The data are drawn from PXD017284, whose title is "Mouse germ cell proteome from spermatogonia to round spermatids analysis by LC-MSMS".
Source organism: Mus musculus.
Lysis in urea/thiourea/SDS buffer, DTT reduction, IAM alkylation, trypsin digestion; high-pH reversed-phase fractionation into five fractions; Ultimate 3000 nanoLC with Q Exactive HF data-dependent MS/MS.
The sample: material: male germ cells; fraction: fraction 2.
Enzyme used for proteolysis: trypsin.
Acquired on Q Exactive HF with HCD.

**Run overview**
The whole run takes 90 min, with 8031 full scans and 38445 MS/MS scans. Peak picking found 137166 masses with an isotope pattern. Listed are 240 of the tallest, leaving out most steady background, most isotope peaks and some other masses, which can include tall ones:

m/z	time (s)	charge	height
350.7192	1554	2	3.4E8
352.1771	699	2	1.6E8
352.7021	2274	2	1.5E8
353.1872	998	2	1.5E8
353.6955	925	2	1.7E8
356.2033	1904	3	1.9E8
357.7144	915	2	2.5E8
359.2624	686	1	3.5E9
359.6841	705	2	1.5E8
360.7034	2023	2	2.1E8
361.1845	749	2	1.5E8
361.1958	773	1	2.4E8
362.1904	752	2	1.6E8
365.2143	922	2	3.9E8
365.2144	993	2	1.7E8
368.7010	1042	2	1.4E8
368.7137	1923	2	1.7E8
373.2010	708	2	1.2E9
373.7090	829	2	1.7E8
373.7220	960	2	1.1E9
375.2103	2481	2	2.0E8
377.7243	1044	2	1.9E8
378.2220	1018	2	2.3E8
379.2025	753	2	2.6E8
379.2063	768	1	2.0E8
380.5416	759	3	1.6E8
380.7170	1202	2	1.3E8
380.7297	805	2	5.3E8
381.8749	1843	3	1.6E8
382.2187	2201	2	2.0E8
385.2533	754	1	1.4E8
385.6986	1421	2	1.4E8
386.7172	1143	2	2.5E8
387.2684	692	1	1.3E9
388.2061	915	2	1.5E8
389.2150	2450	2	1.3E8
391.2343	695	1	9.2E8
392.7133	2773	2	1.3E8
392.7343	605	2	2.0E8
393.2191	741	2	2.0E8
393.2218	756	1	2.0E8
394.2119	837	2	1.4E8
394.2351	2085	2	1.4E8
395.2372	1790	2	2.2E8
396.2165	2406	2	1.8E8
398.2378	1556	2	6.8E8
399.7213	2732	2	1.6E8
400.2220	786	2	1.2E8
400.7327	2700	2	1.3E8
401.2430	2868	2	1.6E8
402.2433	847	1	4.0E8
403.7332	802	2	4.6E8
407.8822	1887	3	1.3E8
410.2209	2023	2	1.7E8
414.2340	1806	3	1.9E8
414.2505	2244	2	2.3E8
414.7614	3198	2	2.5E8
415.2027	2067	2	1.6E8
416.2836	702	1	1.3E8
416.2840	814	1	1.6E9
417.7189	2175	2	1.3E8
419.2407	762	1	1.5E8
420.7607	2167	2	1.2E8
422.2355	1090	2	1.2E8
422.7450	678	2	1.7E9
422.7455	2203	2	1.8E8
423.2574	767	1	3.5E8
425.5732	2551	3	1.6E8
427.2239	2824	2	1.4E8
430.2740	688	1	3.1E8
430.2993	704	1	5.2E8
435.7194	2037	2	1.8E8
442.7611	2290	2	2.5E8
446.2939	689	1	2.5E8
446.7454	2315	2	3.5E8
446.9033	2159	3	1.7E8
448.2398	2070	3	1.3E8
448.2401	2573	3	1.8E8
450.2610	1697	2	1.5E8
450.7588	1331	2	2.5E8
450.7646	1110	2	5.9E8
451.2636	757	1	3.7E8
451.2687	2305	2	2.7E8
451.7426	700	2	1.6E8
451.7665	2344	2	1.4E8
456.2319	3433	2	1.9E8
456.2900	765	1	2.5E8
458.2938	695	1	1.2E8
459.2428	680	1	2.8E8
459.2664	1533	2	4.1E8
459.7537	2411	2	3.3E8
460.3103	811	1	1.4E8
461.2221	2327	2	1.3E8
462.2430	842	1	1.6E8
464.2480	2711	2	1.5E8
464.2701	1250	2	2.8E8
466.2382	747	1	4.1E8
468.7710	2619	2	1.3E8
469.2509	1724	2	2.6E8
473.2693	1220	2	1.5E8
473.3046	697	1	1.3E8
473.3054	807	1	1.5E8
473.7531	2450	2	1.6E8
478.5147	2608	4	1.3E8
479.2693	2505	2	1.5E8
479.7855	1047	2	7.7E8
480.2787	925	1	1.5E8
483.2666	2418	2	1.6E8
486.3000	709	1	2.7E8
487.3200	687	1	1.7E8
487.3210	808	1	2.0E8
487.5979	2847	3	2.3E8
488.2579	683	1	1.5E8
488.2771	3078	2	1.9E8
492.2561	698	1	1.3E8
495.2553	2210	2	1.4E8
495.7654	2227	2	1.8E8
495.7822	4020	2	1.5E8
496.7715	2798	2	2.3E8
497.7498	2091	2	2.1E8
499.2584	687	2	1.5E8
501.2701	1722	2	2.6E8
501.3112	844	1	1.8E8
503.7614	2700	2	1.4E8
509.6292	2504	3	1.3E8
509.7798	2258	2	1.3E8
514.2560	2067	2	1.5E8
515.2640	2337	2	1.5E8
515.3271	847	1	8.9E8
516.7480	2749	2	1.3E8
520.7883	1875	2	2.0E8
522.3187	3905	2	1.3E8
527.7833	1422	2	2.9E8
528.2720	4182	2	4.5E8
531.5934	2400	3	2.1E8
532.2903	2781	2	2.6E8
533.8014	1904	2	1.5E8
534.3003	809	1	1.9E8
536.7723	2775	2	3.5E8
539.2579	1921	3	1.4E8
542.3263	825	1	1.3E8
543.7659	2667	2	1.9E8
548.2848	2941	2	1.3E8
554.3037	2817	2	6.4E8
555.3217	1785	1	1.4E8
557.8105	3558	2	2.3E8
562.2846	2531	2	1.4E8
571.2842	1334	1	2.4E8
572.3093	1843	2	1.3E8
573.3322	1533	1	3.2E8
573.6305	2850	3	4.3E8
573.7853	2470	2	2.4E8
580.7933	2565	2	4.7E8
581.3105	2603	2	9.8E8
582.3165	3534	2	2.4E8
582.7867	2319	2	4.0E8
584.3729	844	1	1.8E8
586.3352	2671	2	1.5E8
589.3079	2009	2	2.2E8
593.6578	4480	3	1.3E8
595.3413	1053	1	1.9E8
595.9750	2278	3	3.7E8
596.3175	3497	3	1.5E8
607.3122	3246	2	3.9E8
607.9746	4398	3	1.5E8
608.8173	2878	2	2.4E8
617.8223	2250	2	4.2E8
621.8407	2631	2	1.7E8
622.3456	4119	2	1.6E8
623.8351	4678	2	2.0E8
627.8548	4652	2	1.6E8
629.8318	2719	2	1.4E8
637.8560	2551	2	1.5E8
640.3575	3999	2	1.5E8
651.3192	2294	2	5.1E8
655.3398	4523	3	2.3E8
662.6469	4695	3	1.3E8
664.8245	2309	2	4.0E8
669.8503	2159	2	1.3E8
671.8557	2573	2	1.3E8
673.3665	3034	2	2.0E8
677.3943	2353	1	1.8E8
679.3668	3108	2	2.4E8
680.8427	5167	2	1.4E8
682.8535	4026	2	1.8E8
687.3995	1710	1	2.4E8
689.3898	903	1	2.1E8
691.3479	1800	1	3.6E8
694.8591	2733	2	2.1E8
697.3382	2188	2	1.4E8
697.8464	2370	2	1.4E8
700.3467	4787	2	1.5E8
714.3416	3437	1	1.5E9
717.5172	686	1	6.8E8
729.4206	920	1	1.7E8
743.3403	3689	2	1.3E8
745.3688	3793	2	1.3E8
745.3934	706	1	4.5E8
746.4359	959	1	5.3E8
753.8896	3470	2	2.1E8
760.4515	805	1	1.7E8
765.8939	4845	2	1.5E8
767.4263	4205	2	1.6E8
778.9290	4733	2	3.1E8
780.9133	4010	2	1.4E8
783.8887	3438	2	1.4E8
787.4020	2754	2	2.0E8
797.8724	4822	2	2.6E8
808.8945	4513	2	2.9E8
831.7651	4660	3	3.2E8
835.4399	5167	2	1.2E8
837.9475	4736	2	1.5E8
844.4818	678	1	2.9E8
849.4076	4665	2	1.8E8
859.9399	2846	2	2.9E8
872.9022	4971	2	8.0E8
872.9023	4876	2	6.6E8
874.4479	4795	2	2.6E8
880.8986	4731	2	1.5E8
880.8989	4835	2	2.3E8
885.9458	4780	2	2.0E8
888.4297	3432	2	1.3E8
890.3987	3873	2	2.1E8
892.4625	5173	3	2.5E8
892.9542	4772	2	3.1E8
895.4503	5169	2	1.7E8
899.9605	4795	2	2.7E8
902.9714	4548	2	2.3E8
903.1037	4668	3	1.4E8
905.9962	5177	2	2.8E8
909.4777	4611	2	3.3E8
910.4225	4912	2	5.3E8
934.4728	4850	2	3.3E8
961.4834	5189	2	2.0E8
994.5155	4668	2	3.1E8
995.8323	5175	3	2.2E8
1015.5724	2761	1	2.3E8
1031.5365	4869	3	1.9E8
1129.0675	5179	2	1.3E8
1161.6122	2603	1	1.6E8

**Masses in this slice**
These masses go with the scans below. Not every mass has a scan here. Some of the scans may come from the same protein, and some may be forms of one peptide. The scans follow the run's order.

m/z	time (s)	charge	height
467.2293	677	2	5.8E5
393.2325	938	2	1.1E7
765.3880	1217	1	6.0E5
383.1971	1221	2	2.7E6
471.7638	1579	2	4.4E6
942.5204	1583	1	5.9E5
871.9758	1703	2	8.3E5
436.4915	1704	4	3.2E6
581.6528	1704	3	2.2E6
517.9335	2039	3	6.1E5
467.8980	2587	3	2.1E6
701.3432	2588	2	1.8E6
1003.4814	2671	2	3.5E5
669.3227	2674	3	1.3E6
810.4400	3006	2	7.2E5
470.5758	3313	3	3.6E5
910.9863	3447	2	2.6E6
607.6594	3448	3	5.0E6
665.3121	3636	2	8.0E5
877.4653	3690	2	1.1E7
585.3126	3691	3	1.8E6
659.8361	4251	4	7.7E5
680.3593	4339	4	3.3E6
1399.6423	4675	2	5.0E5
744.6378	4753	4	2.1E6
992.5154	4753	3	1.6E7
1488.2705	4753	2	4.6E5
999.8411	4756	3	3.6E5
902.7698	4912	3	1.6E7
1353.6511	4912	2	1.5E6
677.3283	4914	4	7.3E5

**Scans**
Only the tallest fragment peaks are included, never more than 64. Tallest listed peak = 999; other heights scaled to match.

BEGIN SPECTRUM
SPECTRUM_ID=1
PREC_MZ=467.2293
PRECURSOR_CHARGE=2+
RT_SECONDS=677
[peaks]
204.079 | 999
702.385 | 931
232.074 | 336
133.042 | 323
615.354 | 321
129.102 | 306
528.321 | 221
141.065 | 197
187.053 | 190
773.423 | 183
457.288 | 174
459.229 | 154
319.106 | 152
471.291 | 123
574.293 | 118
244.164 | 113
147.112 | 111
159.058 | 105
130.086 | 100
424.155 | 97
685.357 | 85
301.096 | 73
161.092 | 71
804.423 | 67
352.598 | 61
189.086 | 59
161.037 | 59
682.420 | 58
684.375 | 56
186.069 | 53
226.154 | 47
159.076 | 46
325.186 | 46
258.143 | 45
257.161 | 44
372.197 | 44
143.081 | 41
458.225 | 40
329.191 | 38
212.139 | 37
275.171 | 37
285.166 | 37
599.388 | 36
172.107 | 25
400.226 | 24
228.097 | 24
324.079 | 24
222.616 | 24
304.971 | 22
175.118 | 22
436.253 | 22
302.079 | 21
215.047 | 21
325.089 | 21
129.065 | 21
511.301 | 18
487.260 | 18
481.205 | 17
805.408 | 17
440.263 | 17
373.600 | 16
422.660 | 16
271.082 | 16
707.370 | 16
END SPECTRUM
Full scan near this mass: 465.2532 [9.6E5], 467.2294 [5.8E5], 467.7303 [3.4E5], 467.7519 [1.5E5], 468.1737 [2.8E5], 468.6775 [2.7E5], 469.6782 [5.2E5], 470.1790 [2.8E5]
Peak annotations: y_1 at 147.11 | y_2 at 244.16 | y_4 at 457.29 | y_5 at 528.32 | y_6 at 615.35 | y_7 at 702.39 | y_8 at 773.42 | b_2 at 232.07 | b_3 at 319.11 | y_1-H2O at 129.10 | y_1-NH3 at 130.09 | y_2-H2O at 226.15 | y_4-NH3 at 440.26 | y_5-NH3 at 511.30 | y_7-H2O at 684.38 | y_7-NH3 at 685.36 | b_3-H2O at 301.10 | a_1 at 133.04 | a_2 at 204.08 | parent-H2O++ at 458.23 | int. AG at 129.07 | int. AS-H2O at 141.07 | int. AS at 159.08 | int. AGR at 285.17 | int. SAGR at 372.20
Plausible peptides:
#1 C(cam)ASSAGRPK (prob. 99%)
Protein: Inactive C-alpha-formylglycine-generating enzyme 2 (Sumf2, Q8BPG6)

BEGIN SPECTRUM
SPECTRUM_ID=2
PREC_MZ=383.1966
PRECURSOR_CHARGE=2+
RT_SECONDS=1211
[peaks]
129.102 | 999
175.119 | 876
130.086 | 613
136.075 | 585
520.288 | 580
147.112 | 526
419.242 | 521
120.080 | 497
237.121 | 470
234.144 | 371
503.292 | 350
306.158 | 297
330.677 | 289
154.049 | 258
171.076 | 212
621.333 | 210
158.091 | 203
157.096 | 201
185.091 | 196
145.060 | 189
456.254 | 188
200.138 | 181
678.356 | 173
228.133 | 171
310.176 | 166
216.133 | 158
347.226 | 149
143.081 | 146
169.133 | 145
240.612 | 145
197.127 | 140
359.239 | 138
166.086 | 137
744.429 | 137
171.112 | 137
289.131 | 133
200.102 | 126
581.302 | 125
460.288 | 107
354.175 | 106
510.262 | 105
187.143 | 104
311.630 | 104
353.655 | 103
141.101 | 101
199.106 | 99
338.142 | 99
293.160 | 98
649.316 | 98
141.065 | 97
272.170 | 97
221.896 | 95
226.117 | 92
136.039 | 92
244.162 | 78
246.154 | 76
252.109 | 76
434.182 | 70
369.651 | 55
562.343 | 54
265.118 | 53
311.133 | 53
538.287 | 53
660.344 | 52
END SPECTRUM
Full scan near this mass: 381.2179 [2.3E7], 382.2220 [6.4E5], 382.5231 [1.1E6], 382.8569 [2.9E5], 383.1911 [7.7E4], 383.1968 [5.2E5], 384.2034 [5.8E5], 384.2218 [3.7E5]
Peak annotations: y_1 at 175.12 | y_2 at 306.16 | y_3 at 419.24 | y_4 at 520.29 | y_5 at 621.33 | y_6 at 678.36 | b_2 at 145.06 | y_1-NH3 at 158.09 | y_2-NH3 at 289.13 | y_6-H2O at 660.34 | y_6-H2O++ at 330.68
Plausible peptides:
#1 SGTTLMR (prob. 99%)
Protein: Protein-tyrosine sulfotransferase 1 (Tpst1, O70281) (or a close relative)

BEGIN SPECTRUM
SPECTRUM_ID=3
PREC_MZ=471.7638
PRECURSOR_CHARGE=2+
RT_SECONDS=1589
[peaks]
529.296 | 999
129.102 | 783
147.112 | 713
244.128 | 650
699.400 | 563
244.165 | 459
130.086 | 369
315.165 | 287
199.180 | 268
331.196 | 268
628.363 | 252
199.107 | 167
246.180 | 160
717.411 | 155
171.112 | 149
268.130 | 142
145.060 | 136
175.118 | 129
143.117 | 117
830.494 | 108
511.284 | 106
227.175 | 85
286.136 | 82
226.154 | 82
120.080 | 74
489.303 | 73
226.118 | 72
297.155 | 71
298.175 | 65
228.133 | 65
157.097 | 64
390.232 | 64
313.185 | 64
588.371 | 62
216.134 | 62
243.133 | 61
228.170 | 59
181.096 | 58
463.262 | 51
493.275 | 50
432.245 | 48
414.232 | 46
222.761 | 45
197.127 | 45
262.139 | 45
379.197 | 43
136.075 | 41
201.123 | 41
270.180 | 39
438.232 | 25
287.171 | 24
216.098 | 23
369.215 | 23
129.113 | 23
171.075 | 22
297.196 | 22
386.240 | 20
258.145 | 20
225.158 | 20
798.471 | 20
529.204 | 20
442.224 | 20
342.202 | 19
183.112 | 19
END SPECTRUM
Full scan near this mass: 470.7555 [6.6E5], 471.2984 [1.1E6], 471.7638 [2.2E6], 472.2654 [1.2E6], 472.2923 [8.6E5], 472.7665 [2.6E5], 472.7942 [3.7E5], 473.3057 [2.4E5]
Peak annotations: y_1 at 147.11 | y_2 at 244.17 | y_3 at 331.20 | y_4 at 432.25 | y_5 at 529.30 | y_6 at 628.36 | y_7 at 699.40 | y_8 at 798.47 | b_2 at 145.06 | b_3 at 244.13 | b_4 at 315.17 | b_5 at 414.23 | b_6 at 511.28 | y_1-H2O at 129.10 | y_1-NH3 at 130.09 | y_2-H2O at 226.15 | y_3-H2O at 313.19 | b_3-H2O at 226.12 | b_4-H2O at 297.16 | b_6-H2O at 493.28 | a_3 at 216.13 | a_4 at 287.17 | a_5 at 386.24 | int. VA-CO at 143.12 | int. GV at 157.10 | int. VA at 171.11 | int. PT-H2O at 181.10 | int. VP at 197.13 | int. PT at 199.11 | int. GVA at 228.13 | int. PTS-H2O at 268.13 | int. VAV at 270.18 | int. PTS at 286.14 | int. VPT at 298.18 | int. AVPT at 369.22
Plausible peptides:
#1 SGVAVPTSPK (prob. 99%)
Protein: Programmed cell death protein 4 (Pdcd4, Q61823)
Looks chimeric with: ILEVVKDK (2+, m/z 472.29): b_2 at 227.18 | y_2 at 262.14 | y_3 at 390.23 | y_4 at 489.30 | y_5 at 588.37 | y_6 at 717.41 | y_7 at 830.49

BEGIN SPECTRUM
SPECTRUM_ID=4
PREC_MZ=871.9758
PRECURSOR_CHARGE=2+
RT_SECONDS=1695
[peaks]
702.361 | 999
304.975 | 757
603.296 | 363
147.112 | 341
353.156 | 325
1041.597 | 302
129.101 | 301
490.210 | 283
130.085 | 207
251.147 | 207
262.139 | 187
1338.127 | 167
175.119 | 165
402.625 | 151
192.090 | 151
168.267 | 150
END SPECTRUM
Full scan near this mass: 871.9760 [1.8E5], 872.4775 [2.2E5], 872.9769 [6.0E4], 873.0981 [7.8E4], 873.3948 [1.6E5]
Peak annotations: y_1 at 147.11 | y_2 at 262.14 | y_9 at 1041.60 | b_4 at 353.16 | b_5 at 490.21 | b_6 at 603.30 | b_7 at 702.36 | y_1-H2O at 129.10 | y_1-NH3 at 130.09 | int. HL at 251.15
Plausible peptides:
#1 SAGHHLVPVKENLVDK (prob. 90%)
Protein: Xaa-Pro aminopeptidase 1 (Xpnpep1, Q6P1B1)

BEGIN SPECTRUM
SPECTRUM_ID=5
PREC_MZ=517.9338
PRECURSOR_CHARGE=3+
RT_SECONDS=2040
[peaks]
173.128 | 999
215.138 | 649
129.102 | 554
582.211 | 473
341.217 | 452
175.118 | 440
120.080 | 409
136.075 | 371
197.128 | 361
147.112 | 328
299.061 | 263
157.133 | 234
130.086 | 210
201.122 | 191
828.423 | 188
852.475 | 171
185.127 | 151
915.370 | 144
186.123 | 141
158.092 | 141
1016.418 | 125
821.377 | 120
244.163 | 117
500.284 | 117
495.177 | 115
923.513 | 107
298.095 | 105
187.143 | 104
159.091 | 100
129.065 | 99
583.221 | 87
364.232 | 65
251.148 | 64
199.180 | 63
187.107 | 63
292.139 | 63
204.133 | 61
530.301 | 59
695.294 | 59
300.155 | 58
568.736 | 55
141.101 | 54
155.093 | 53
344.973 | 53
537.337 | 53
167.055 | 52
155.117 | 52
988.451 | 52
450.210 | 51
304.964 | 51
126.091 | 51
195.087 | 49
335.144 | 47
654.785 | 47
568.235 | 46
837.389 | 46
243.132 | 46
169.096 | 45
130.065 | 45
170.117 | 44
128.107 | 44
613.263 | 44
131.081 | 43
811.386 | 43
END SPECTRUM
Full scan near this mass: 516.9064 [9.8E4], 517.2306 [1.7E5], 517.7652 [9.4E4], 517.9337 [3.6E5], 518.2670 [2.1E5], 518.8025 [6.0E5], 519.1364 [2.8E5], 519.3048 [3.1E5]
Peak annotations: none made
Plausible peptides: unassigned

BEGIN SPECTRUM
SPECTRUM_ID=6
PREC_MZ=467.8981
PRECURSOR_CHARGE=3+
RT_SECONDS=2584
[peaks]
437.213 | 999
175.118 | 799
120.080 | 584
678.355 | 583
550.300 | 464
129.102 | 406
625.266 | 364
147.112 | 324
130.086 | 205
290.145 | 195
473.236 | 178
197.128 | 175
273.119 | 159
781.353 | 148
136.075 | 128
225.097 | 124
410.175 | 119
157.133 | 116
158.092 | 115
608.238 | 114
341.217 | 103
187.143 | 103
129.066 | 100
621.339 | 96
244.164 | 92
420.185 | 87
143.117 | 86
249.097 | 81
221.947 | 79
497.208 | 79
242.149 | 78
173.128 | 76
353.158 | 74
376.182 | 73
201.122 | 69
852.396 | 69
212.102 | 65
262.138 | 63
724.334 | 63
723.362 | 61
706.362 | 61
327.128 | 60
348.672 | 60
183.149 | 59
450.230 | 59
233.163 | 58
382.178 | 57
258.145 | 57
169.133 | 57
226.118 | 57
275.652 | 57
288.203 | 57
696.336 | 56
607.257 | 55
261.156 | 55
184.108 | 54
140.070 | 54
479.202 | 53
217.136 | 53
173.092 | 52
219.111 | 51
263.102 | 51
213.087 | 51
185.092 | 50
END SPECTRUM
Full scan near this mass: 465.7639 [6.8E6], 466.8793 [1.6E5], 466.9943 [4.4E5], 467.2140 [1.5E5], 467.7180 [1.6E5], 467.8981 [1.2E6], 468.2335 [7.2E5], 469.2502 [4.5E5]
Peak annotations: y_1 at 175.12 | y_2 at 290.15 | y_3 at 437.21 | y_3++ at 219.11 | y_4 at 550.30 | y_4++ at 275.65 | y_5 at 621.34 | y_6 at 678.36 | b_3 at 273.12 | b_4 at 410.18 | b_5 at 497.21 | b_7 at 625.27 | b_8 at 724.33 | b_9 at 781.35 | b_10 at 852.40 | y_1-NH3 at 158.09 | y_3-NH3 at 420.19 | b_5-H2O at 479.20 | b_7-H2O at 607.26 | b_7-NH3 at 608.24 | b_9-H2O++ at 382.18 | a_8 at 696.34 | int. AG at 129.07 | int. HS at 225.10 | int. IF-CO at 233.16 | int. GAI at 242.15 | int. IF at 261.16 | int. FD at 263.10 | int. VGAI at 341.22 | int. HSAG at 353.16 | immonium F at 120.08
Plausible peptides:
#1 NSAHSAGVGAIFDR (prob. 99%)
Protein: Retinoic acid receptor RXR-alpha (Rxra, P28700) (or a close relative)

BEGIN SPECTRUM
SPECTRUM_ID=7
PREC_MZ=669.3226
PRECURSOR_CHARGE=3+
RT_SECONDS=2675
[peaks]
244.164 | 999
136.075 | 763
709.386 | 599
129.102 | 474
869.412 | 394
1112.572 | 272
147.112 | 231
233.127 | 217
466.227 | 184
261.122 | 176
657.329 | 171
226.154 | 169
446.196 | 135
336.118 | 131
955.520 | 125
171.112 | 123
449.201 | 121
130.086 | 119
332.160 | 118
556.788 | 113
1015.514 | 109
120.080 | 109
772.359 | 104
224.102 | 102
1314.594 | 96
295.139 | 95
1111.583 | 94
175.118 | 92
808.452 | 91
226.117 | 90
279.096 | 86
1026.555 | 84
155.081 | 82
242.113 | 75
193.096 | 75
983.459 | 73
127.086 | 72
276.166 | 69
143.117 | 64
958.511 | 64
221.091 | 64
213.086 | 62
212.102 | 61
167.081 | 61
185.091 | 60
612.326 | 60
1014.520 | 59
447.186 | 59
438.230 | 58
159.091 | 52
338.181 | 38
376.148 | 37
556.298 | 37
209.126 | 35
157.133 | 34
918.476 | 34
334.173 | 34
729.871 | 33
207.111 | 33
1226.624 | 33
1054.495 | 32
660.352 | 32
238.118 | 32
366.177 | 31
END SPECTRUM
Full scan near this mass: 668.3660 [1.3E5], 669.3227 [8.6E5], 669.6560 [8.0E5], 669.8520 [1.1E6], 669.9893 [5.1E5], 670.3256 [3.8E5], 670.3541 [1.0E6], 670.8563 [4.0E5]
Peak annotations: y_1 at 147.11 | y_2 at 244.16 | y_9 at 1015.51 | y_10 at 1112.57 | y_10++ at 556.79 | y_11 at 1226.62 | b_2 at 171.11 | b_3 at 334.17 | b_4 at 449.20 | y_1-H2O at 129.10 | y_1-NH3 at 130.09 | y_2-H2O at 226.15 | y_4-H2O at 438.23 | a_2 at 143.12 | int. PYA at 332.16 | int. GYD at 336.12 | int. YDP at 376.15 | int. DPYA at 447.19 | int. PPNYGK at 657.33 | immonium Y at 136.08
Plausible peptides:
#1 LGYDPYANPPNYGKPDPK (prob. 99%)
Protein: Protein-tyrosine sulfotransferase 1 (Tpst1, O70281)
Looks chimeric with: GPSAAFVPPAAEPK (2+, m/z 669.85): b_2 at 155.08 | b_3 at 242.11 | y_7 at 709.39 | y_8 at 808.45 | y_9 at 955.52 | y_10 at 1026.56

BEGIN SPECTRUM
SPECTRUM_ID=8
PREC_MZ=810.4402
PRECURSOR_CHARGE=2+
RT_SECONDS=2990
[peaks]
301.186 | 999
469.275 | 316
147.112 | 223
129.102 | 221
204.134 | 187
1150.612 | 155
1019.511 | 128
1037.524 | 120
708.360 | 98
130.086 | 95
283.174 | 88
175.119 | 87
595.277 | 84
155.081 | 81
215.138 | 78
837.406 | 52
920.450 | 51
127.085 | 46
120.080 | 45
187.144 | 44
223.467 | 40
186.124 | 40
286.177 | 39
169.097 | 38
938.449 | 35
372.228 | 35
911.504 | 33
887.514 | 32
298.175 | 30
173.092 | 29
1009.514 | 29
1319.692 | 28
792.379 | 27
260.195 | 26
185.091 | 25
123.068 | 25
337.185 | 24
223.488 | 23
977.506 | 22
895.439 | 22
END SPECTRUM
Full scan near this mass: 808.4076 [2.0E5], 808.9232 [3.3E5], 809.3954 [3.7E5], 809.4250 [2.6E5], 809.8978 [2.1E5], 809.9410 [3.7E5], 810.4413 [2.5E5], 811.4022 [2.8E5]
Peak annotations: y_1 at 147.11 | y_2 at 204.13 | y_3 at 301.19 | y_4 at 372.23 | y_5 at 469.28 | y_9 at 911.50 | b_5 at 595.28 | b_6 at 708.36 | b_7 at 837.41 | b_8 at 938.45 | b_9 at 1037.52 | b_10 at 1150.61 | y_1-H2O at 129.10 | y_1-NH3 at 130.09 | y_2-H2O at 186.12 | y_3-H2O at 283.17 | b_8-H2O at 920.45 | b_9-H2O at 1019.51 | int. PG-CO at 127.09 | int. PG at 155.08 | int. PA at 169.10
Plausible peptides:
#1 LDQTHLETVIPAPGK isolated at M+1 (prob. 99%)
Protein: DNA/RNA-binding protein KIN17 (Kin, Q8K339)

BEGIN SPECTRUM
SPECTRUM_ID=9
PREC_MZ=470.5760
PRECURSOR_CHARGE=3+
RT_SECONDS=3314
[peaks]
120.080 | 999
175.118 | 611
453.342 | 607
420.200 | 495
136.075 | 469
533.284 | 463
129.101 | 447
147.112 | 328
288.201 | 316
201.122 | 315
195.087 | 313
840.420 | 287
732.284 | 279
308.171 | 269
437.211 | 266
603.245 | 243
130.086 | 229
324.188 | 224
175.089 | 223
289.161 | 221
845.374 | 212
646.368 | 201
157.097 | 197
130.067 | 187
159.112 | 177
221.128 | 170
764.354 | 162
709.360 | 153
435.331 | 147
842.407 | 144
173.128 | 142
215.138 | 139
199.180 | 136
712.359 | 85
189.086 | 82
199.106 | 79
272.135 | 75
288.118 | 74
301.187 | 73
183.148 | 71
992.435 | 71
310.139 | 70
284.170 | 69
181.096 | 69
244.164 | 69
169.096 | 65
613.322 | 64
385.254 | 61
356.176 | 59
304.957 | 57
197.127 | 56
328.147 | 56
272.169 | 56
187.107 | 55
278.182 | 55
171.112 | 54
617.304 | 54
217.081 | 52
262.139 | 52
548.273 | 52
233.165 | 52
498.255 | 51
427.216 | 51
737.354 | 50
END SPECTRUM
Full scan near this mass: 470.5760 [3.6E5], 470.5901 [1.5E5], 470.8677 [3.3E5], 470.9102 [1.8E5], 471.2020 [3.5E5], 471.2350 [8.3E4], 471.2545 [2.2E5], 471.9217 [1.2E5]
Peak annotations: y_1 at 175.12 | y_2 at 289.16 | y_3 at 420.20 | y_4 at 533.28 | y_5 at 646.37 | b_2 at 195.09 | b_3 at 308.17 | b_4 at 437.21 | b_7 at 764.35 | y_2-NH3 at 272.14 | b_6-H2O at 617.30 | int. EPT-H2O at 310.14 | int. EPT at 328.15
Plausible peptides:
#1 GHLEPTELLMNR (prob. 99%)
Protein: Zinc finger E-box-binding homeobox 2 (Zeb2, Q9R0G7)

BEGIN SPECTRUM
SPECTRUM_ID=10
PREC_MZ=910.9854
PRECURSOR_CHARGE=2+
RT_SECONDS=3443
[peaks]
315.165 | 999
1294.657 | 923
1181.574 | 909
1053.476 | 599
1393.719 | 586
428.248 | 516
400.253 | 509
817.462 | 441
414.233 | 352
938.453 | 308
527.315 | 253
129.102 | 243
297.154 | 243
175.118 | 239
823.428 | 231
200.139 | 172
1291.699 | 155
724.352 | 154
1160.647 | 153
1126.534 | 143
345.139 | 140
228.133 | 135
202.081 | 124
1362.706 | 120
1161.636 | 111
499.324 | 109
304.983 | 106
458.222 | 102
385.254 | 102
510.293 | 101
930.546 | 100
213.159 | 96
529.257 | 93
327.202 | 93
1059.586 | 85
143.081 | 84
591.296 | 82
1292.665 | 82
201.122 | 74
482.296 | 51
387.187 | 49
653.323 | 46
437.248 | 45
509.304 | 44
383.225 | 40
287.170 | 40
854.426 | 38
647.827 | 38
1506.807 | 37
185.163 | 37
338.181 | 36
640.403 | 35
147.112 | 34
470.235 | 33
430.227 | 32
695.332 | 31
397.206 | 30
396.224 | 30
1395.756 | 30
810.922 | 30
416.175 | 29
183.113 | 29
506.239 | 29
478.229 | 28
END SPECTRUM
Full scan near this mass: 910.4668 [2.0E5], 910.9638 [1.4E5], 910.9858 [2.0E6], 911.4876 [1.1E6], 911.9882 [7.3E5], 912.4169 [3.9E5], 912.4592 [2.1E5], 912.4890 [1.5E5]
Peak annotations: y_1 at 175.12 | y_2 at 338.18 | y_3 at 437.25 | y_5 at 653.32 | y_6 at 724.35 | y_7 at 823.43 | y_8 at 938.45 | y_9 at 1053.48 | y_10 at 1181.57 | y_10++ at 591.30 | y_11 at 1294.66 | y_11++ at 647.83 | y_12 at 1393.72 | y_13 at 1506.81 | y_14++ at 810.92 | b_2 at 201.12 | b_3 at 315.17 | b_4 at 428.25 | b_5 at 527.32 | b_6 at 640.40 | b_2-H2O at 183.11 | b_3-H2O at 297.15 | b_5-H2O at 509.30 | b_5-NH3 at 510.29 | a_3 at 287.17 | a_4 at 400.25 | a_5 at 499.32 | int. IV-CO at 185.16 | int. NI-CO at 200.14 | int. SN at 202.08 | int. IV at 213.16 | int. NI at 228.13 | int. NIV at 327.20 | int. VASE at 387.19 | int. SNIV at 414.23
Plausible peptides:
#1 ISNIVIKDDVASEVYR (prob. 99%)
Protein: GPI-anchor transamidase component PIGS (Pigs, Q6PD26)
Looks chimeric with: AASDIAMTELPPTHPIR (2+, m/z 910.47): b_2 at 143.08 | b_4 at 345.14 | y_3 at 385.25 | b_5 at 458.22 | b_6 at 529.26 | y_7 at 817.46 | y_8 at 930.55 | y_9 at 1059.59 | y_12 at 1362.71

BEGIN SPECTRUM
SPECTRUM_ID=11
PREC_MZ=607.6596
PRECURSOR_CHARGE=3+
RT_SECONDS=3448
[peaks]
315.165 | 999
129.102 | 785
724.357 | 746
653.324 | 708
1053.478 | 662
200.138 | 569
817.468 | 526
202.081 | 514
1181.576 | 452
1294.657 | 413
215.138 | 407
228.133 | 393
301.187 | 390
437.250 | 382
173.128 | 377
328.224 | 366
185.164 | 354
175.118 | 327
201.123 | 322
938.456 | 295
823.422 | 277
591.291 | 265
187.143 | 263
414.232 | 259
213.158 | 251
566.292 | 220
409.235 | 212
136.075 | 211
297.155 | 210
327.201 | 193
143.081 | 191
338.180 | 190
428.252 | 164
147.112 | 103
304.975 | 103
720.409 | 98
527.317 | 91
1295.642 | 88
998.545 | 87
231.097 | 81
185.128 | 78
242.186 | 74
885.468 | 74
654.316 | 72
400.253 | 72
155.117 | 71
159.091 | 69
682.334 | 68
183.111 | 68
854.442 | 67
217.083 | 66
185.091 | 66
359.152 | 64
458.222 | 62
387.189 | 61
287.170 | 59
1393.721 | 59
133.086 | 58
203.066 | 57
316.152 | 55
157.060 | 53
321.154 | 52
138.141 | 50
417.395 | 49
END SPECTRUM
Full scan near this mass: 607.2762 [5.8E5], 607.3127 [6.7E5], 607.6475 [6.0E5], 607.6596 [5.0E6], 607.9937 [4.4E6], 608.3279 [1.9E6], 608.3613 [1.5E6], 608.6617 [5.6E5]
The same neutral mass as scan 10, in a different charge state and at about the same time. Recurring here: that scan's y_6, y_7, y_8, y_9, y_10, y_10++, y_11 and y_12.
Peak annotations: y_1 at 175.12 | y_2 at 338.18 | y_3 at 437.25 | y_4 at 566.29 | y_5 at 653.32 | y_6 at 724.36 | y_7 at 823.42 | y_8 at 938.46 | y_9 at 1053.48 | y_10 at 1181.58 | y_10++ at 591.29 | y_11 at 1294.66 | y_12 at 1393.72 | y_15++ at 854.44 | b_2 at 201.12 | b_3 at 315.17 | b_4 at 428.25 | b_5 at 527.32 | b_9 at 998.55 | y_2-NH3 at 321.15 | b_2-H2O at 183.11 | b_3-H2O at 297.16 | a_2 at 173.13 | a_3 at 287.17 | a_4 at 400.25 | int. IV-CO at 185.16 | int. NI-CO at 200.14 | int. SN at 202.08 | int. IV at 213.16 | int. SE at 217.08 | int. NI at 228.13 | int. IK at 242.19 | int. NIV at 327.20 | int. KDD at 359.15 | int. SNIV at 414.23 | int. KDDV at 458.22 | immonium Y at 136.08
Plausible peptides:
#1 ISNIVIKDDVASEVYR (prob. 99%)
Protein: GPI-anchor transamidase component PIGS (Pigs, Q6PD26)

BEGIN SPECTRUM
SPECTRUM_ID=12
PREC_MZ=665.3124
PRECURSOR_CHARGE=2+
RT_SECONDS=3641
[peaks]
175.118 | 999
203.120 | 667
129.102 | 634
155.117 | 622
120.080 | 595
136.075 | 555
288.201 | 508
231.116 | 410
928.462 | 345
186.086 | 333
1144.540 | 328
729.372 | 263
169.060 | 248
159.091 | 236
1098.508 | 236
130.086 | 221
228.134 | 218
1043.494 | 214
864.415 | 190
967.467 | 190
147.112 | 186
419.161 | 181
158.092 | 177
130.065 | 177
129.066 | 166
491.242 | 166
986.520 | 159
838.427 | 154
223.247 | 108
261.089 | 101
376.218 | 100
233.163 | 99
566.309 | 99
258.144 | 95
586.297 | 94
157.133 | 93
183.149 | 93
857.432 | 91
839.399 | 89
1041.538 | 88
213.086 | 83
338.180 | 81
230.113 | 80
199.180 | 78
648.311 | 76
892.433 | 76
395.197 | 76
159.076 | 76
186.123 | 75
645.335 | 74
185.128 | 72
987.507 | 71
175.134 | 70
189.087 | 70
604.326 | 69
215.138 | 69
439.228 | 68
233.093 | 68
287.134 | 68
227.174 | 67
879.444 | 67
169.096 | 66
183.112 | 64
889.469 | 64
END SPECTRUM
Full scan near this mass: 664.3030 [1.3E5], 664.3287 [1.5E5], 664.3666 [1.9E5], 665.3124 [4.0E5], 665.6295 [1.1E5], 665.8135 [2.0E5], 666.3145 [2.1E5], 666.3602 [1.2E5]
Peak annotations: y_1 at 175.12 | y_2 at 288.20 | y_4 at 566.31 | y_5 at 729.37 | y_6 at 857.43 | y_7 at 928.46 | y_8 at 1043.49 | y_9 at 1144.54 | b_2 at 186.09 | b_3 at 287.13 | b_2-NH3 at 169.06 | a_2 at 158.09 | immonium F at 120.08 | immonium Y at 136.08
Plausible peptides:
#1 GQTDAQYMFLR (prob. 99%)
Protein: Spectrin beta chain, non-erythrocytic 1 (Sptbn1, Q62261)

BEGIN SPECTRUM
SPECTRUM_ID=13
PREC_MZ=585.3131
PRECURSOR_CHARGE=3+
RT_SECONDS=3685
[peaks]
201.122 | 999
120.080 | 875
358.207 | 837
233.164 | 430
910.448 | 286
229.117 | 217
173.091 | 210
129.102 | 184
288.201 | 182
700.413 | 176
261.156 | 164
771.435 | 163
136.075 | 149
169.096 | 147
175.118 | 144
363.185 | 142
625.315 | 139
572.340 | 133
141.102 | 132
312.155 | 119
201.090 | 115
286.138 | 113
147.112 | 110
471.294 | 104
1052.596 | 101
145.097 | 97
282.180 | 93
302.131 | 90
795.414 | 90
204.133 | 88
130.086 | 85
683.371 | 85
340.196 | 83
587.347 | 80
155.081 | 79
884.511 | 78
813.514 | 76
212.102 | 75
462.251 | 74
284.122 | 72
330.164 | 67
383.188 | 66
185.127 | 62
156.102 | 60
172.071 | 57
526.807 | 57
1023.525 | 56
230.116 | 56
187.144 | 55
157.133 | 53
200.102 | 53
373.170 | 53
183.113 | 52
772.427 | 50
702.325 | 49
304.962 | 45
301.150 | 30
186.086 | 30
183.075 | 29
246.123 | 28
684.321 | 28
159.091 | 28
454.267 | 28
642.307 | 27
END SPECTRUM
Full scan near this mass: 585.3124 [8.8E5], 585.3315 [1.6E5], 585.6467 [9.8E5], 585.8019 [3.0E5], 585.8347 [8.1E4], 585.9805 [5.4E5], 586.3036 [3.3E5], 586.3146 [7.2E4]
Peak annotations: y_1 at 147.11 | y_2 at 204.13 | y_3 at 261.16 | y_4 at 358.21 | y_5 at 471.29 | y_6 at 572.34 | y_8 at 771.44 | y_9 at 884.51 | y_11 at 1052.60 | y_11++ at 526.81 | b_2 at 229.12 | b_3 at 330.16 | b_7 at 702.33 | y_1-H2O at 129.10 | y_1-NH3 at 130.09 | y_4-H2O at 340.20 | y_5-NH3 at 454.27 | y_7-NH3 at 683.37 | b_3-H2O at 312.16 | b_4-H2O at 383.19 | b_7-H2O at 684.32 | a_2 at 201.12 | int. PA-CO at 141.10 | int. TA-CO at 145.10 | int. PG at 155.08 | int. AL-CO at 157.13 | int. PA at 169.10 | int. TA at 173.09 | int. AL at 185.13 | int. AQ at 200.10 | int. PGG at 212.10 | int. PAL at 282.18 | int. TAE-H2O at 284.12 | int. AQT at 301.15 | int. TAE at 302.13 | int. TAEA at 373.17
Plausible peptides:
#1 DITAEATPALAQTLPGGK (prob. 99%)
Protein: A-kinase anchor protein 12 (Akap12, Q9WTQ5)

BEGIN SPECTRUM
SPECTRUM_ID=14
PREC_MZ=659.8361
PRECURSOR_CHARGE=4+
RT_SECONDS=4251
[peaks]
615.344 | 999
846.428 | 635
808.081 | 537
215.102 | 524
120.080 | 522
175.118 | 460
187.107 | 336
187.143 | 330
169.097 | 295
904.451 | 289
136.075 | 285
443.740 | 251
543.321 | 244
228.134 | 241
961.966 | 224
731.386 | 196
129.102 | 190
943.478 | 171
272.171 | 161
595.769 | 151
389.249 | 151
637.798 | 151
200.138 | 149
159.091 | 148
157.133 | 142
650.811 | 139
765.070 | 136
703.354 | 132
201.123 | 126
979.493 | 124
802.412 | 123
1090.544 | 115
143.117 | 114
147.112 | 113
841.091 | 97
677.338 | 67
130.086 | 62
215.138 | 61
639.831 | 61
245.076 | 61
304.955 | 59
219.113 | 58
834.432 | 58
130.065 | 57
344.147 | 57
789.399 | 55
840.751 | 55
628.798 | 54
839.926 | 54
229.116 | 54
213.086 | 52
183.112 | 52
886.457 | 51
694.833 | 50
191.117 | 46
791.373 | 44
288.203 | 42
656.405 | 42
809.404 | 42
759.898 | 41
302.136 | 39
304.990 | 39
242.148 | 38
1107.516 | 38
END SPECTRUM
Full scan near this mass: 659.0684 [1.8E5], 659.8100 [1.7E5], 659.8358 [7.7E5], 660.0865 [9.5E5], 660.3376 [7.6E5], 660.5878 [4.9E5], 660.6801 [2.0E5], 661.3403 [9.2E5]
Peak annotations: y_1 at 175.12 | y_2 at 288.20 | y_3 at 389.25 | y_5 at 615.34 | y_7++ at 443.74 | y_11++ at 703.35 | y_12++ at 759.90 | y_17+++ at 731.39 | y_18+++ at 765.07 | y_19+++ at 808.08 | y_20+++ at 846.43 | b_2 at 215.10 | b_3 at 344.15 | a_2 at 187.11 | int. TI-CO at 187.14 | int. ID-CO at 201.12 | int. DP at 213.09 | int. TI at 215.14 | int. ID at 229.12 | int. IQ at 242.15 | int. DE at 245.08 | immonium Y at 136.08 | immonium W at 159.09
Plausible peptides:
#1 VDETPK(me3)GWYIQYIDRDPETIR (prob. 80%)
Protein: DNA/RNA-binding protein KIN17 (Kin, Q8K339), if the peptide is right

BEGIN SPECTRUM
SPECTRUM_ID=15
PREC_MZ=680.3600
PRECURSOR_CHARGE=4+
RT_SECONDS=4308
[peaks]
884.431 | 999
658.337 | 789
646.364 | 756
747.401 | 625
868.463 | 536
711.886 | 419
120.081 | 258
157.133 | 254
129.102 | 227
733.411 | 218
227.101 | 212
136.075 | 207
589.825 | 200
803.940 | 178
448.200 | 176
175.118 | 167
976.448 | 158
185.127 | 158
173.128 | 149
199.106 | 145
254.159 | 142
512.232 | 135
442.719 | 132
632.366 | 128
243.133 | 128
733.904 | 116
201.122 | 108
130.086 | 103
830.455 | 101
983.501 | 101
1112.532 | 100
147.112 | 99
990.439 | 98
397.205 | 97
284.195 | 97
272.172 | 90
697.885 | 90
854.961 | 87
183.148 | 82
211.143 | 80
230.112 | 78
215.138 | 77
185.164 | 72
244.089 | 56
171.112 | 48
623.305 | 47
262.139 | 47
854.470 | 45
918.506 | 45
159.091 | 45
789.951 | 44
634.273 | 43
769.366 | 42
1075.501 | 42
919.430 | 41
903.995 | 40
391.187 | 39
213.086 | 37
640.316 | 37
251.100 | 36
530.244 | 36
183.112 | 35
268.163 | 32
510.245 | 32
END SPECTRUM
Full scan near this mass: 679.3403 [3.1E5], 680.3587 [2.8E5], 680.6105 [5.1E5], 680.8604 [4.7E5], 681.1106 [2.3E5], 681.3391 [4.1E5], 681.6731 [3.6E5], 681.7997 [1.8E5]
Peak annotations: y_1 at 147.11 | y_2 at 262.14 | y_4 at 448.20 | y_6 at 658.34 | y_8 at 884.43 | y_8++ at 442.72 | y_9 at 983.50 | y_10 at 1112.53 | b_2 at 254.16 | b_7 at 830.46 | b_11++ at 589.83 | b_12++ at 646.36 | b_13++ at 711.89 | b_14++ at 747.40 | b_15++ at 803.94 | b_16++ at 868.46 | y_1-H2O at 129.10 | y_1-NH3 at 130.09 | y_7-H2O at 769.37 | y_12-NH3++ at 640.32 | int. AL-CO at 157.13 | int. GL at 171.11 | int. PL-CO at 183.15 | int. AL at 185.13 | int. PE-CO at 199.11 | int. PL at 211.14 | int. LE-CO at 215.14 | int. PE at 227.10 | int. LE at 243.13 | int. PGL at 268.16 | int. EPLG at 397.21 | int. PLGED at 512.23 | int. PEPLGE at 623.31
Plausible peptides:
#1 PRPPRPEPPPGLMALEVPEPLGEDK (prob. 99%)
Protein: RNA-binding protein 42 (Rbm42, Q91V81)

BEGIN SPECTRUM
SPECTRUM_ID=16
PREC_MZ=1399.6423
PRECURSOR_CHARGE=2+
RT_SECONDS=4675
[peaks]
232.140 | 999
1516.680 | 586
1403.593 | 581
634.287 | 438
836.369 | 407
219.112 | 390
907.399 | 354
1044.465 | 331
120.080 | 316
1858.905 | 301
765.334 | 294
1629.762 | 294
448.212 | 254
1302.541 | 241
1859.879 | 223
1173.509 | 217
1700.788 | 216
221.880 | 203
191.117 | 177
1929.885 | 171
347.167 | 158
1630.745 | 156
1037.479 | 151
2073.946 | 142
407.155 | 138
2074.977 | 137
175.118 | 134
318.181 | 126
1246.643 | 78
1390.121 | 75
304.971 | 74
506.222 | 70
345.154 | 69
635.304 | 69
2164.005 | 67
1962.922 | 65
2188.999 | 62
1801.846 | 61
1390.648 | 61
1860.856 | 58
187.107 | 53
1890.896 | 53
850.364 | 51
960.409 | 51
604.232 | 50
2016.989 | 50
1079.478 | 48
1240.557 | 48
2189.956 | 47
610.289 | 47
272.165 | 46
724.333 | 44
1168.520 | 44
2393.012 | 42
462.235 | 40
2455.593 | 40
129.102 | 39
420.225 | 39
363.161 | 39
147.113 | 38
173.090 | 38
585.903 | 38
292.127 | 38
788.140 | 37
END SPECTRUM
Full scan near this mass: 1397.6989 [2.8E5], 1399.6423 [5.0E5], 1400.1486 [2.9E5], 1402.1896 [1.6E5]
Peak annotations: y_1 at 175.12 | y_2 at 232.14 | y_3 at 347.17 | y_4 at 448.21 | y_5 at 634.29 | y_6 at 765.33 | y_7 at 836.37 | y_8 at 907.40 | y_9 at 1044.47 | y_10 at 1173.51 | y_11 at 1302.54 | y_12 at 1403.59 | y_13 at 1516.68 | y_14 at 1629.76 | y_15 at 1700.79 | y_16 at 1801.85 | y_18 at 1929.89 | y_20 at 2073.95 | y_20++ at 1037.48 | y_21 at 2189.00 | y_24++ at 1240.56 | b_2 at 219.11 | b_3 at 318.18 | b_5 at 462.24 | b_7 at 724.33 | b_13 at 1168.52 | b_19 at 1890.90 | b_22 at 2164.01 | b_9-H2O at 850.36 | b_12-H2O at 1079.48 | a_2 at 191.12 | parent-H2O++ at 1390.12 | parent-NH3++ at 1390.65 | int. TA at 173.09 | int. VS at 187.11 | int. SGF at 292.13 | int. SGFD at 407.16 | immonium F at 120.08
Plausible peptides:
#1 AFVSGFDGSAGTAIITEEHAAMWTDGR isolated at M+1 (prob. 99%)
Protein: Xaa-Pro aminopeptidase 1 (Xpnpep1, Q6P1B1)

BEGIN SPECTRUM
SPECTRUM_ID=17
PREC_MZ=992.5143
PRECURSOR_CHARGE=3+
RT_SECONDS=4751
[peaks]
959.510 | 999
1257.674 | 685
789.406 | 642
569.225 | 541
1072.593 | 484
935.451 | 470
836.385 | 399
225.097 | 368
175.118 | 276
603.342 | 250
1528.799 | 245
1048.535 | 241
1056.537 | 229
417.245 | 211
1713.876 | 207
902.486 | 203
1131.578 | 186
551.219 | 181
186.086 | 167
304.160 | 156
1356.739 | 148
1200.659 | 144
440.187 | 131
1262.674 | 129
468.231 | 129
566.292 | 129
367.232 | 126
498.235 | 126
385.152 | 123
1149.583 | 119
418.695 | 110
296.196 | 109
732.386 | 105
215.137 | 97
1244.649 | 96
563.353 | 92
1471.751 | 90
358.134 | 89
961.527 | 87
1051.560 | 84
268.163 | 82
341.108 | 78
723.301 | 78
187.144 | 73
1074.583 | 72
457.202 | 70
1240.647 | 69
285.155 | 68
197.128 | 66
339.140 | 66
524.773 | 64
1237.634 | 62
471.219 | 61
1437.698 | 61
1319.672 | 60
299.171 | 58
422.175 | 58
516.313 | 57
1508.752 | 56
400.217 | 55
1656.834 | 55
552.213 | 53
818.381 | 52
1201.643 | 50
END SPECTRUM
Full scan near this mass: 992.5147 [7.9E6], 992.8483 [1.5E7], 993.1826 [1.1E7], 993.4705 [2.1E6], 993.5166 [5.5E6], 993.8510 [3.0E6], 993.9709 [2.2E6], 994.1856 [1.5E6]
Peak annotations: y_1 at 175.12 | y_2 at 304.16 | y_3 at 417.25 | y_4 at 516.31 | y_5 at 603.34 | y_6 at 732.39 | y_7 at 789.41 | y_8 at 902.49 | y_9 at 959.51 | y_10 at 1072.59 | y_11 at 1200.66 | y_12 at 1257.67 | y_13 at 1356.74 | y_15 at 1528.80 | y_16 at 1656.83 | y_17 at 1713.88 | b_2 at 225.10 | b_3 at 339.14 | b_4 at 440.19 | b_5 at 569.23 | b_7 at 723.30 | b_8 at 836.39 | b_8++ at 418.70 | b_9 at 935.45 | b_9++ at 468.23 | b_10 at 1048.54 | b_10++ at 524.77 | b_11 at 1149.58 | b_12 at 1262.67 | y_3-NH3 at 400.22 | y_12-NH3 at 1240.65 | b_4-H2O at 422.18 | b_5-H2O at 551.22 | b_8-H2O at 818.38 | b_11-H2O at 1131.58 | b_11-H2O++ at 566.29 | b_12-H2O at 1244.65 | int. GQ at 186.09 | int. LT-CO at 187.14 | int. LT-H2O at 197.13 | int. LT at 215.14 | int. PGL at 268.16 | int. VGQ at 285.16 | int. LGQ at 299.17 | int. GQGD at 358.13 | int. PGLV at 367.23
Plausible peptides:
#1 SHNTEPGLVLTLGQGDVGQLGLGESVLER (prob. 99%)
Protein: Regulator of chromosome condensation (Rcc1, Q8VE37)

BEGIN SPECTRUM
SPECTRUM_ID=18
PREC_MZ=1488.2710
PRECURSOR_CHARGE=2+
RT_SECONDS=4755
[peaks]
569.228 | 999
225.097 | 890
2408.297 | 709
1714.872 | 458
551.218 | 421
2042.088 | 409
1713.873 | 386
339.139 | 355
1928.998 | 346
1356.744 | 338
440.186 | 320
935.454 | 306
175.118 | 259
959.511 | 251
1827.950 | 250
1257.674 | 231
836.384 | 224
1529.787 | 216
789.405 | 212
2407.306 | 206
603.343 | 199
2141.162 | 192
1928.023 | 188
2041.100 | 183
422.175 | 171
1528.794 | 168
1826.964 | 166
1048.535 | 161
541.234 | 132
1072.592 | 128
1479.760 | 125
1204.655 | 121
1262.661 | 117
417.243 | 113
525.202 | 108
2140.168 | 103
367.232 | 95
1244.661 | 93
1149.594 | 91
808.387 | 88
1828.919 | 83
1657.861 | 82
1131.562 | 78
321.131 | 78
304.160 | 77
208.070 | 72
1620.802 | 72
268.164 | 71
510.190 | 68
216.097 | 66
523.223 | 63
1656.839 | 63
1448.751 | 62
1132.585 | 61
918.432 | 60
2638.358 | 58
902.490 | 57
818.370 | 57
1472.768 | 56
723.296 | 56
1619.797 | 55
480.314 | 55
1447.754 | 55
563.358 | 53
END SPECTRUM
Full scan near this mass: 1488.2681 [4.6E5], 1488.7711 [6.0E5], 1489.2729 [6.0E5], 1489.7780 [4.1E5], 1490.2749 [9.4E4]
The same neutral mass as scan 17, at another charge and at about the same time. Shared peaks include scan 17's y_8, y_9, y_10, y_12, y_13, y_15, y_16 and y_17.
Peak annotations: y_1 at 175.12 | y_2 at 304.16 | y_3 at 417.24 | y_5 at 603.34 | y_7 at 789.41 | y_8 at 902.49 | y_9 at 959.51 | y_10 at 1072.59 | y_12 at 1257.67 | y_13 at 1356.74 | y_15 at 1528.79 | y_16 at 1656.84 | y_17 at 1713.87 | y_18 at 1826.96 | y_20 at 2041.10 | y_21 at 2140.17 | y_24 at 2407.31 | b_2 at 225.10 | b_3 at 339.14 | b_4 at 440.19 | b_5 at 569.23 | b_7 at 723.30 | b_8 at 836.38 | b_9 at 935.45 | b_10 at 1048.54 | b_11 at 1149.59 | b_12 at 1262.66 | b_14 at 1447.75 | b_16 at 1619.80 | b_3-H2O at 321.13 | b_4-H2O at 422.18 | b_5-H2O at 551.22 | b_8-H2O at 818.37 | b_9-NH3 at 918.43 | b_11-H2O at 1131.56 | b_12-H2O at 1244.66 | a_5 at 541.23 | a_8 at 808.39 | parent-NH3++ at 1479.76 | int. NT at 216.10 | int. PGL at 268.16 | int. PGLV at 367.23 | int. PGLVL at 480.31 | b_14 iso1 at 1448.75 | y_15 iso1 at 1529.79 | b_16 iso1 at 1620.80 | y_17 iso1 at 1714.87 | y_20 iso1 at 2042.09 | y_21 iso1 at 2141.16
Plausible peptides:
#1 SHNTEPGLVLTLGQGDVGQLGLGESVLER (prob. 99%)
Protein: Regulator of chromosome condensation (Rcc1, Q8VE37)

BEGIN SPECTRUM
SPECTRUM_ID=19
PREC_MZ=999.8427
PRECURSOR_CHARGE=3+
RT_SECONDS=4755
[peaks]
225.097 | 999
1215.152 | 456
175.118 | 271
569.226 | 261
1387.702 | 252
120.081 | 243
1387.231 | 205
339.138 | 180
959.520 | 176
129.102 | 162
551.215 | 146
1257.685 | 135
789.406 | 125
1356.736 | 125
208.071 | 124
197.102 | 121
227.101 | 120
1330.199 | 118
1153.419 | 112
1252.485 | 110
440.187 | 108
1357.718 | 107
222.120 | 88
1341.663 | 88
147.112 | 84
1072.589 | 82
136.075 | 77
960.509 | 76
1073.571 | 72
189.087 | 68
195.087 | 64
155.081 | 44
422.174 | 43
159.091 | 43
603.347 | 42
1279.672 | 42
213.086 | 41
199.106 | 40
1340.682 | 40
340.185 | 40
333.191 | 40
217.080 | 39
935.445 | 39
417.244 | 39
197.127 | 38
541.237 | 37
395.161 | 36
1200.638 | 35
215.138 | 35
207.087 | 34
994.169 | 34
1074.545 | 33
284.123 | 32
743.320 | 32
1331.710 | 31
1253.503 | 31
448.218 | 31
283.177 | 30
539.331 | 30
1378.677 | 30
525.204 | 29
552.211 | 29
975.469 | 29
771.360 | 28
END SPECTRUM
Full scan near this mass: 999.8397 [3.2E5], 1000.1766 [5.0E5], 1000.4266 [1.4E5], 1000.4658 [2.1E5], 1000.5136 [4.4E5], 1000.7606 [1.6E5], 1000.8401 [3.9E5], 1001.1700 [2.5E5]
Against scan 18, the neutral mass is about 21.98 Da heavier. Recurring here: that scan's y_1, y_3, y_5, y_7, y_9, y_10, y_12 and y_13.
Peak annotations: y_1 at 175.12 | y_3 at 417.24 | y_5 at 603.35 | y_7 at 789.41 | y_9 at 959.52 | y_10 at 1072.59 | y_11 at 1200.64 | y_12 at 1257.69 | y_13 at 1356.74 | y_24++ at 1215.15 | y_25++ at 1279.67 | y_26++ at 1330.20 | y_27++ at 1387.23 | b_2 at 225.10 | b_3 at 339.14 | b_4 at 440.19 | b_5 at 569.23 | b_9 at 935.45 | b_2-H2O at 207.09 | b_4-H2O at 422.17 | b_5-H2O at 551.22 | b_5-NH3 at 552.21 | a_2 at 197.10 | a_5 at 541.24 | parent-NH3+++ at 994.17 | int. PG at 155.08 | int. ES-CO at 189.09 | int. LT-H2O at 197.13 | int. EP-CO at 199.11 | int. LT at 215.14 | int. ES at 217.08 | int. EP at 227.10 | int. EPG at 284.12
Plausible peptides:
#1 SHNTEPGLVLTLGQGDVGQLGLGESVLER plus a sodium ion in place of a proton (+21.982 Da), site not determined (prob. 90%)
Protein: Regulator of chromosome condensation (Rcc1, Q8VE37)

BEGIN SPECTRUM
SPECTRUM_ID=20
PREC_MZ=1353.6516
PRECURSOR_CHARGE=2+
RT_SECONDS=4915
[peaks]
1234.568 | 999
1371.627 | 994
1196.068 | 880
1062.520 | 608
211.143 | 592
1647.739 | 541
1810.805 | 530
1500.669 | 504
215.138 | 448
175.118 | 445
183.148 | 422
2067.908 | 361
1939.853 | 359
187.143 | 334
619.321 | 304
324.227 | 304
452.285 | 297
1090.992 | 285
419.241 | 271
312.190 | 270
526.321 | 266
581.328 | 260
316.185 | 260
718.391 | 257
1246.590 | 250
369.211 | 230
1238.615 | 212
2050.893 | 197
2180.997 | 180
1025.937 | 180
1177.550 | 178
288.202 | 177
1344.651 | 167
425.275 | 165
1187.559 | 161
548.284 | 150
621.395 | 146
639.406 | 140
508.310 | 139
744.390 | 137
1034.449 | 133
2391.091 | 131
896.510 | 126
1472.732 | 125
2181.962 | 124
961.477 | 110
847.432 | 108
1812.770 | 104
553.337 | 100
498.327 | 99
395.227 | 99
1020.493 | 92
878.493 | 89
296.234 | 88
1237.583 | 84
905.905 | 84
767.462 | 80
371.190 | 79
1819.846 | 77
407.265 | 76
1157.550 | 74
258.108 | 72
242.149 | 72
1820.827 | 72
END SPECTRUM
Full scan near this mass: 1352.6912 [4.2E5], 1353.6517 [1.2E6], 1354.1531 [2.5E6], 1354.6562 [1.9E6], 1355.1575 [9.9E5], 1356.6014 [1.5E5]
Peak annotations: y_1 at 175.12 | y_2 at 288.20 | y_3 at 419.24 | y_4 at 548.28 | y_5 at 619.32 | y_6 at 718.39 | y_7 at 847.43 | y_8 at 961.48 | y_9 at 1062.52 | y_10 at 1177.55 | y_11 at 1234.57 | y_12 at 1371.63 | y_13 at 1500.67 | y_14 at 1647.74 | y_15 at 1810.81 | y_15++ at 905.91 | y_16 at 1939.85 | y_17 at 2067.91 | y_17++ at 1034.45 | y_18 at 2181.00 | y_18++ at 1090.99 | y_20++ at 1196.07 | y_21++ at 1246.59 | b_2 at 215.14 | b_3 at 316.19 | b_5 at 526.32 | b_6 at 639.41 | b_7 at 767.46 | b_8 at 896.51 | b_12 at 1472.73 | y_17-NH3 at 2050.89 | y_17-NH3++ at 1025.94 | y_20-NH3++ at 1187.56 | y_21-H2O++ at 1237.58 | b_4-H2O at 395.23 | b_5-H2O at 508.31 | b_6-H2O at 621.40 | b_8-H2O at 878.49 | a_2 at 187.14 | a_5 at 498.33 | parent-H2O++ at 1344.65 | int. PI-CO at 183.15 | int. PI at 211.14 | int. IQ at 242.15 | int. QE at 258.11 | int. LTP at 312.19 | int. PII at 324.23 | int. IQE at 371.19 | int. LTPI at 425.28 | int. PIIQ at 452.29 | int. PIIQE at 581.33 | int. PIIQEY at 744.39
Plausible peptides:
#1 TLTPIIQEYFEHGDTNEVAEMLR (prob. 99%)
Protein: Programmed cell death protein 4 (Pdcd4, Q61823)

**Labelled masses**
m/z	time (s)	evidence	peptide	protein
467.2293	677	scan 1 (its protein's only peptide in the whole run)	C(cam)ASSAGRPK	Sumf2 (rests on one peptide)
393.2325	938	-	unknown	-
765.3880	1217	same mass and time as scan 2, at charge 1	SGTTLMR	Tpst1 (or a close relative)
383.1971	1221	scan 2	SGTTLMR	Tpst1 (or a close relative)
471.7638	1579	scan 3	SGVAVPTSPK	Pdcd4
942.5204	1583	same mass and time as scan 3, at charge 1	SGVAVPTSPK	Pdcd4
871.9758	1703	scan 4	SAGHHLVPVKENLVDK	Xpnpep1
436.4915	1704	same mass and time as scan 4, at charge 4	SAGHHLVPVKENLVDK	Xpnpep1
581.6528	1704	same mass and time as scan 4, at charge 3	SAGHHLVPVKENLVDK	Xpnpep1
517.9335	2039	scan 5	unknown	-
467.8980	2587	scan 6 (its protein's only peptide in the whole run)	NSAHSAGVGAIFDR	Rxra (or a close relative) (rests on one peptide)
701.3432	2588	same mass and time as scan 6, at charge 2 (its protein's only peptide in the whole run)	NSAHSAGVGAIFDR	Rxra (or a close relative) (rests on one peptide)
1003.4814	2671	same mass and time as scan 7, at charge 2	LGYDPYANPPNYGKPDPK	Tpst1
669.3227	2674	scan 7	LGYDPYANPPNYGKPDPK	Tpst1
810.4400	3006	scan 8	LDQTHLETVIPAPGK isolated at M+1	Kin
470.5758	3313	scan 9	GHLEPTELLMNR	Zeb2
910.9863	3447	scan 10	ISNIVIKDDVASEVYR	Pigs
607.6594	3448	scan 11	ISNIVIKDDVASEVYR	Pigs
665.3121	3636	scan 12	GQTDAQYMFLR	Sptbn1
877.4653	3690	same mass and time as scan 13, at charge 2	DITAEATPALAQTLPGGK	Akap12
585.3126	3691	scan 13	DITAEATPALAQTLPGGK	Akap12
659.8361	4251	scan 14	VDETPK(me3)GWYIQYIDRDPETIR (uncertain)	Kin, if the peptide is right
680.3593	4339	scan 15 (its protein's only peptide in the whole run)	PRPPRPEPPPGLMALEVPEPLGEDK	Rbm42 (rests on one peptide)
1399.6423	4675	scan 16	AFVSGFDGSAGTAIITEEHAAMWTDGR isolated at M+1	Xpnpep1
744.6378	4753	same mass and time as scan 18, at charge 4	SHNTEPGLVLTLGQGDVGQLGLGESVLER	Rcc1
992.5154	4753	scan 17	SHNTEPGLVLTLGQGDVGQLGLGESVLER	Rcc1
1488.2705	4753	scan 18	SHNTEPGLVLTLGQGDVGQLGLGESVLER	Rcc1
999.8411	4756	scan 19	SHNTEPGLVLTLGQGDVGQLGLGESVLER and a sodium ion in place of a proton (+21.982 Da), position not fixed by the fragments	Rcc1
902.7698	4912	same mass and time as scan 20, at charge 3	TLTPIIQEYFEHGDTNEVAEMLR	Pdcd4
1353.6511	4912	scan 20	TLTPIIQEYFEHGDTNEVAEMLR	Pdcd4
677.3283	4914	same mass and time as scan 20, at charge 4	TLTPIIQEYFEHGDTNEVAEMLR	Pdcd4

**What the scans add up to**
- Scans 2 and 7: 2 peptides of Protein-tyrosine sulfotransferase 1 (Tpst1, O70281). These scans cover residues 80-86 and 324-341 of its 370 residues. 1 of the peptides could also come from a close relative.
- Scans 3 and 20: 2 peptides of Programmed cell death protein 4 (Pdcd4, Q61823). These scans cover residues 87-96 and 167-189 of its 469 residues.
- Scans 4 and 16: 2 peptides of Xaa-Pro aminopeptidase 1 (Xpnpep1, Q6P1B1). These scans cover residues 51-77 and 138-153 of its 623 residues.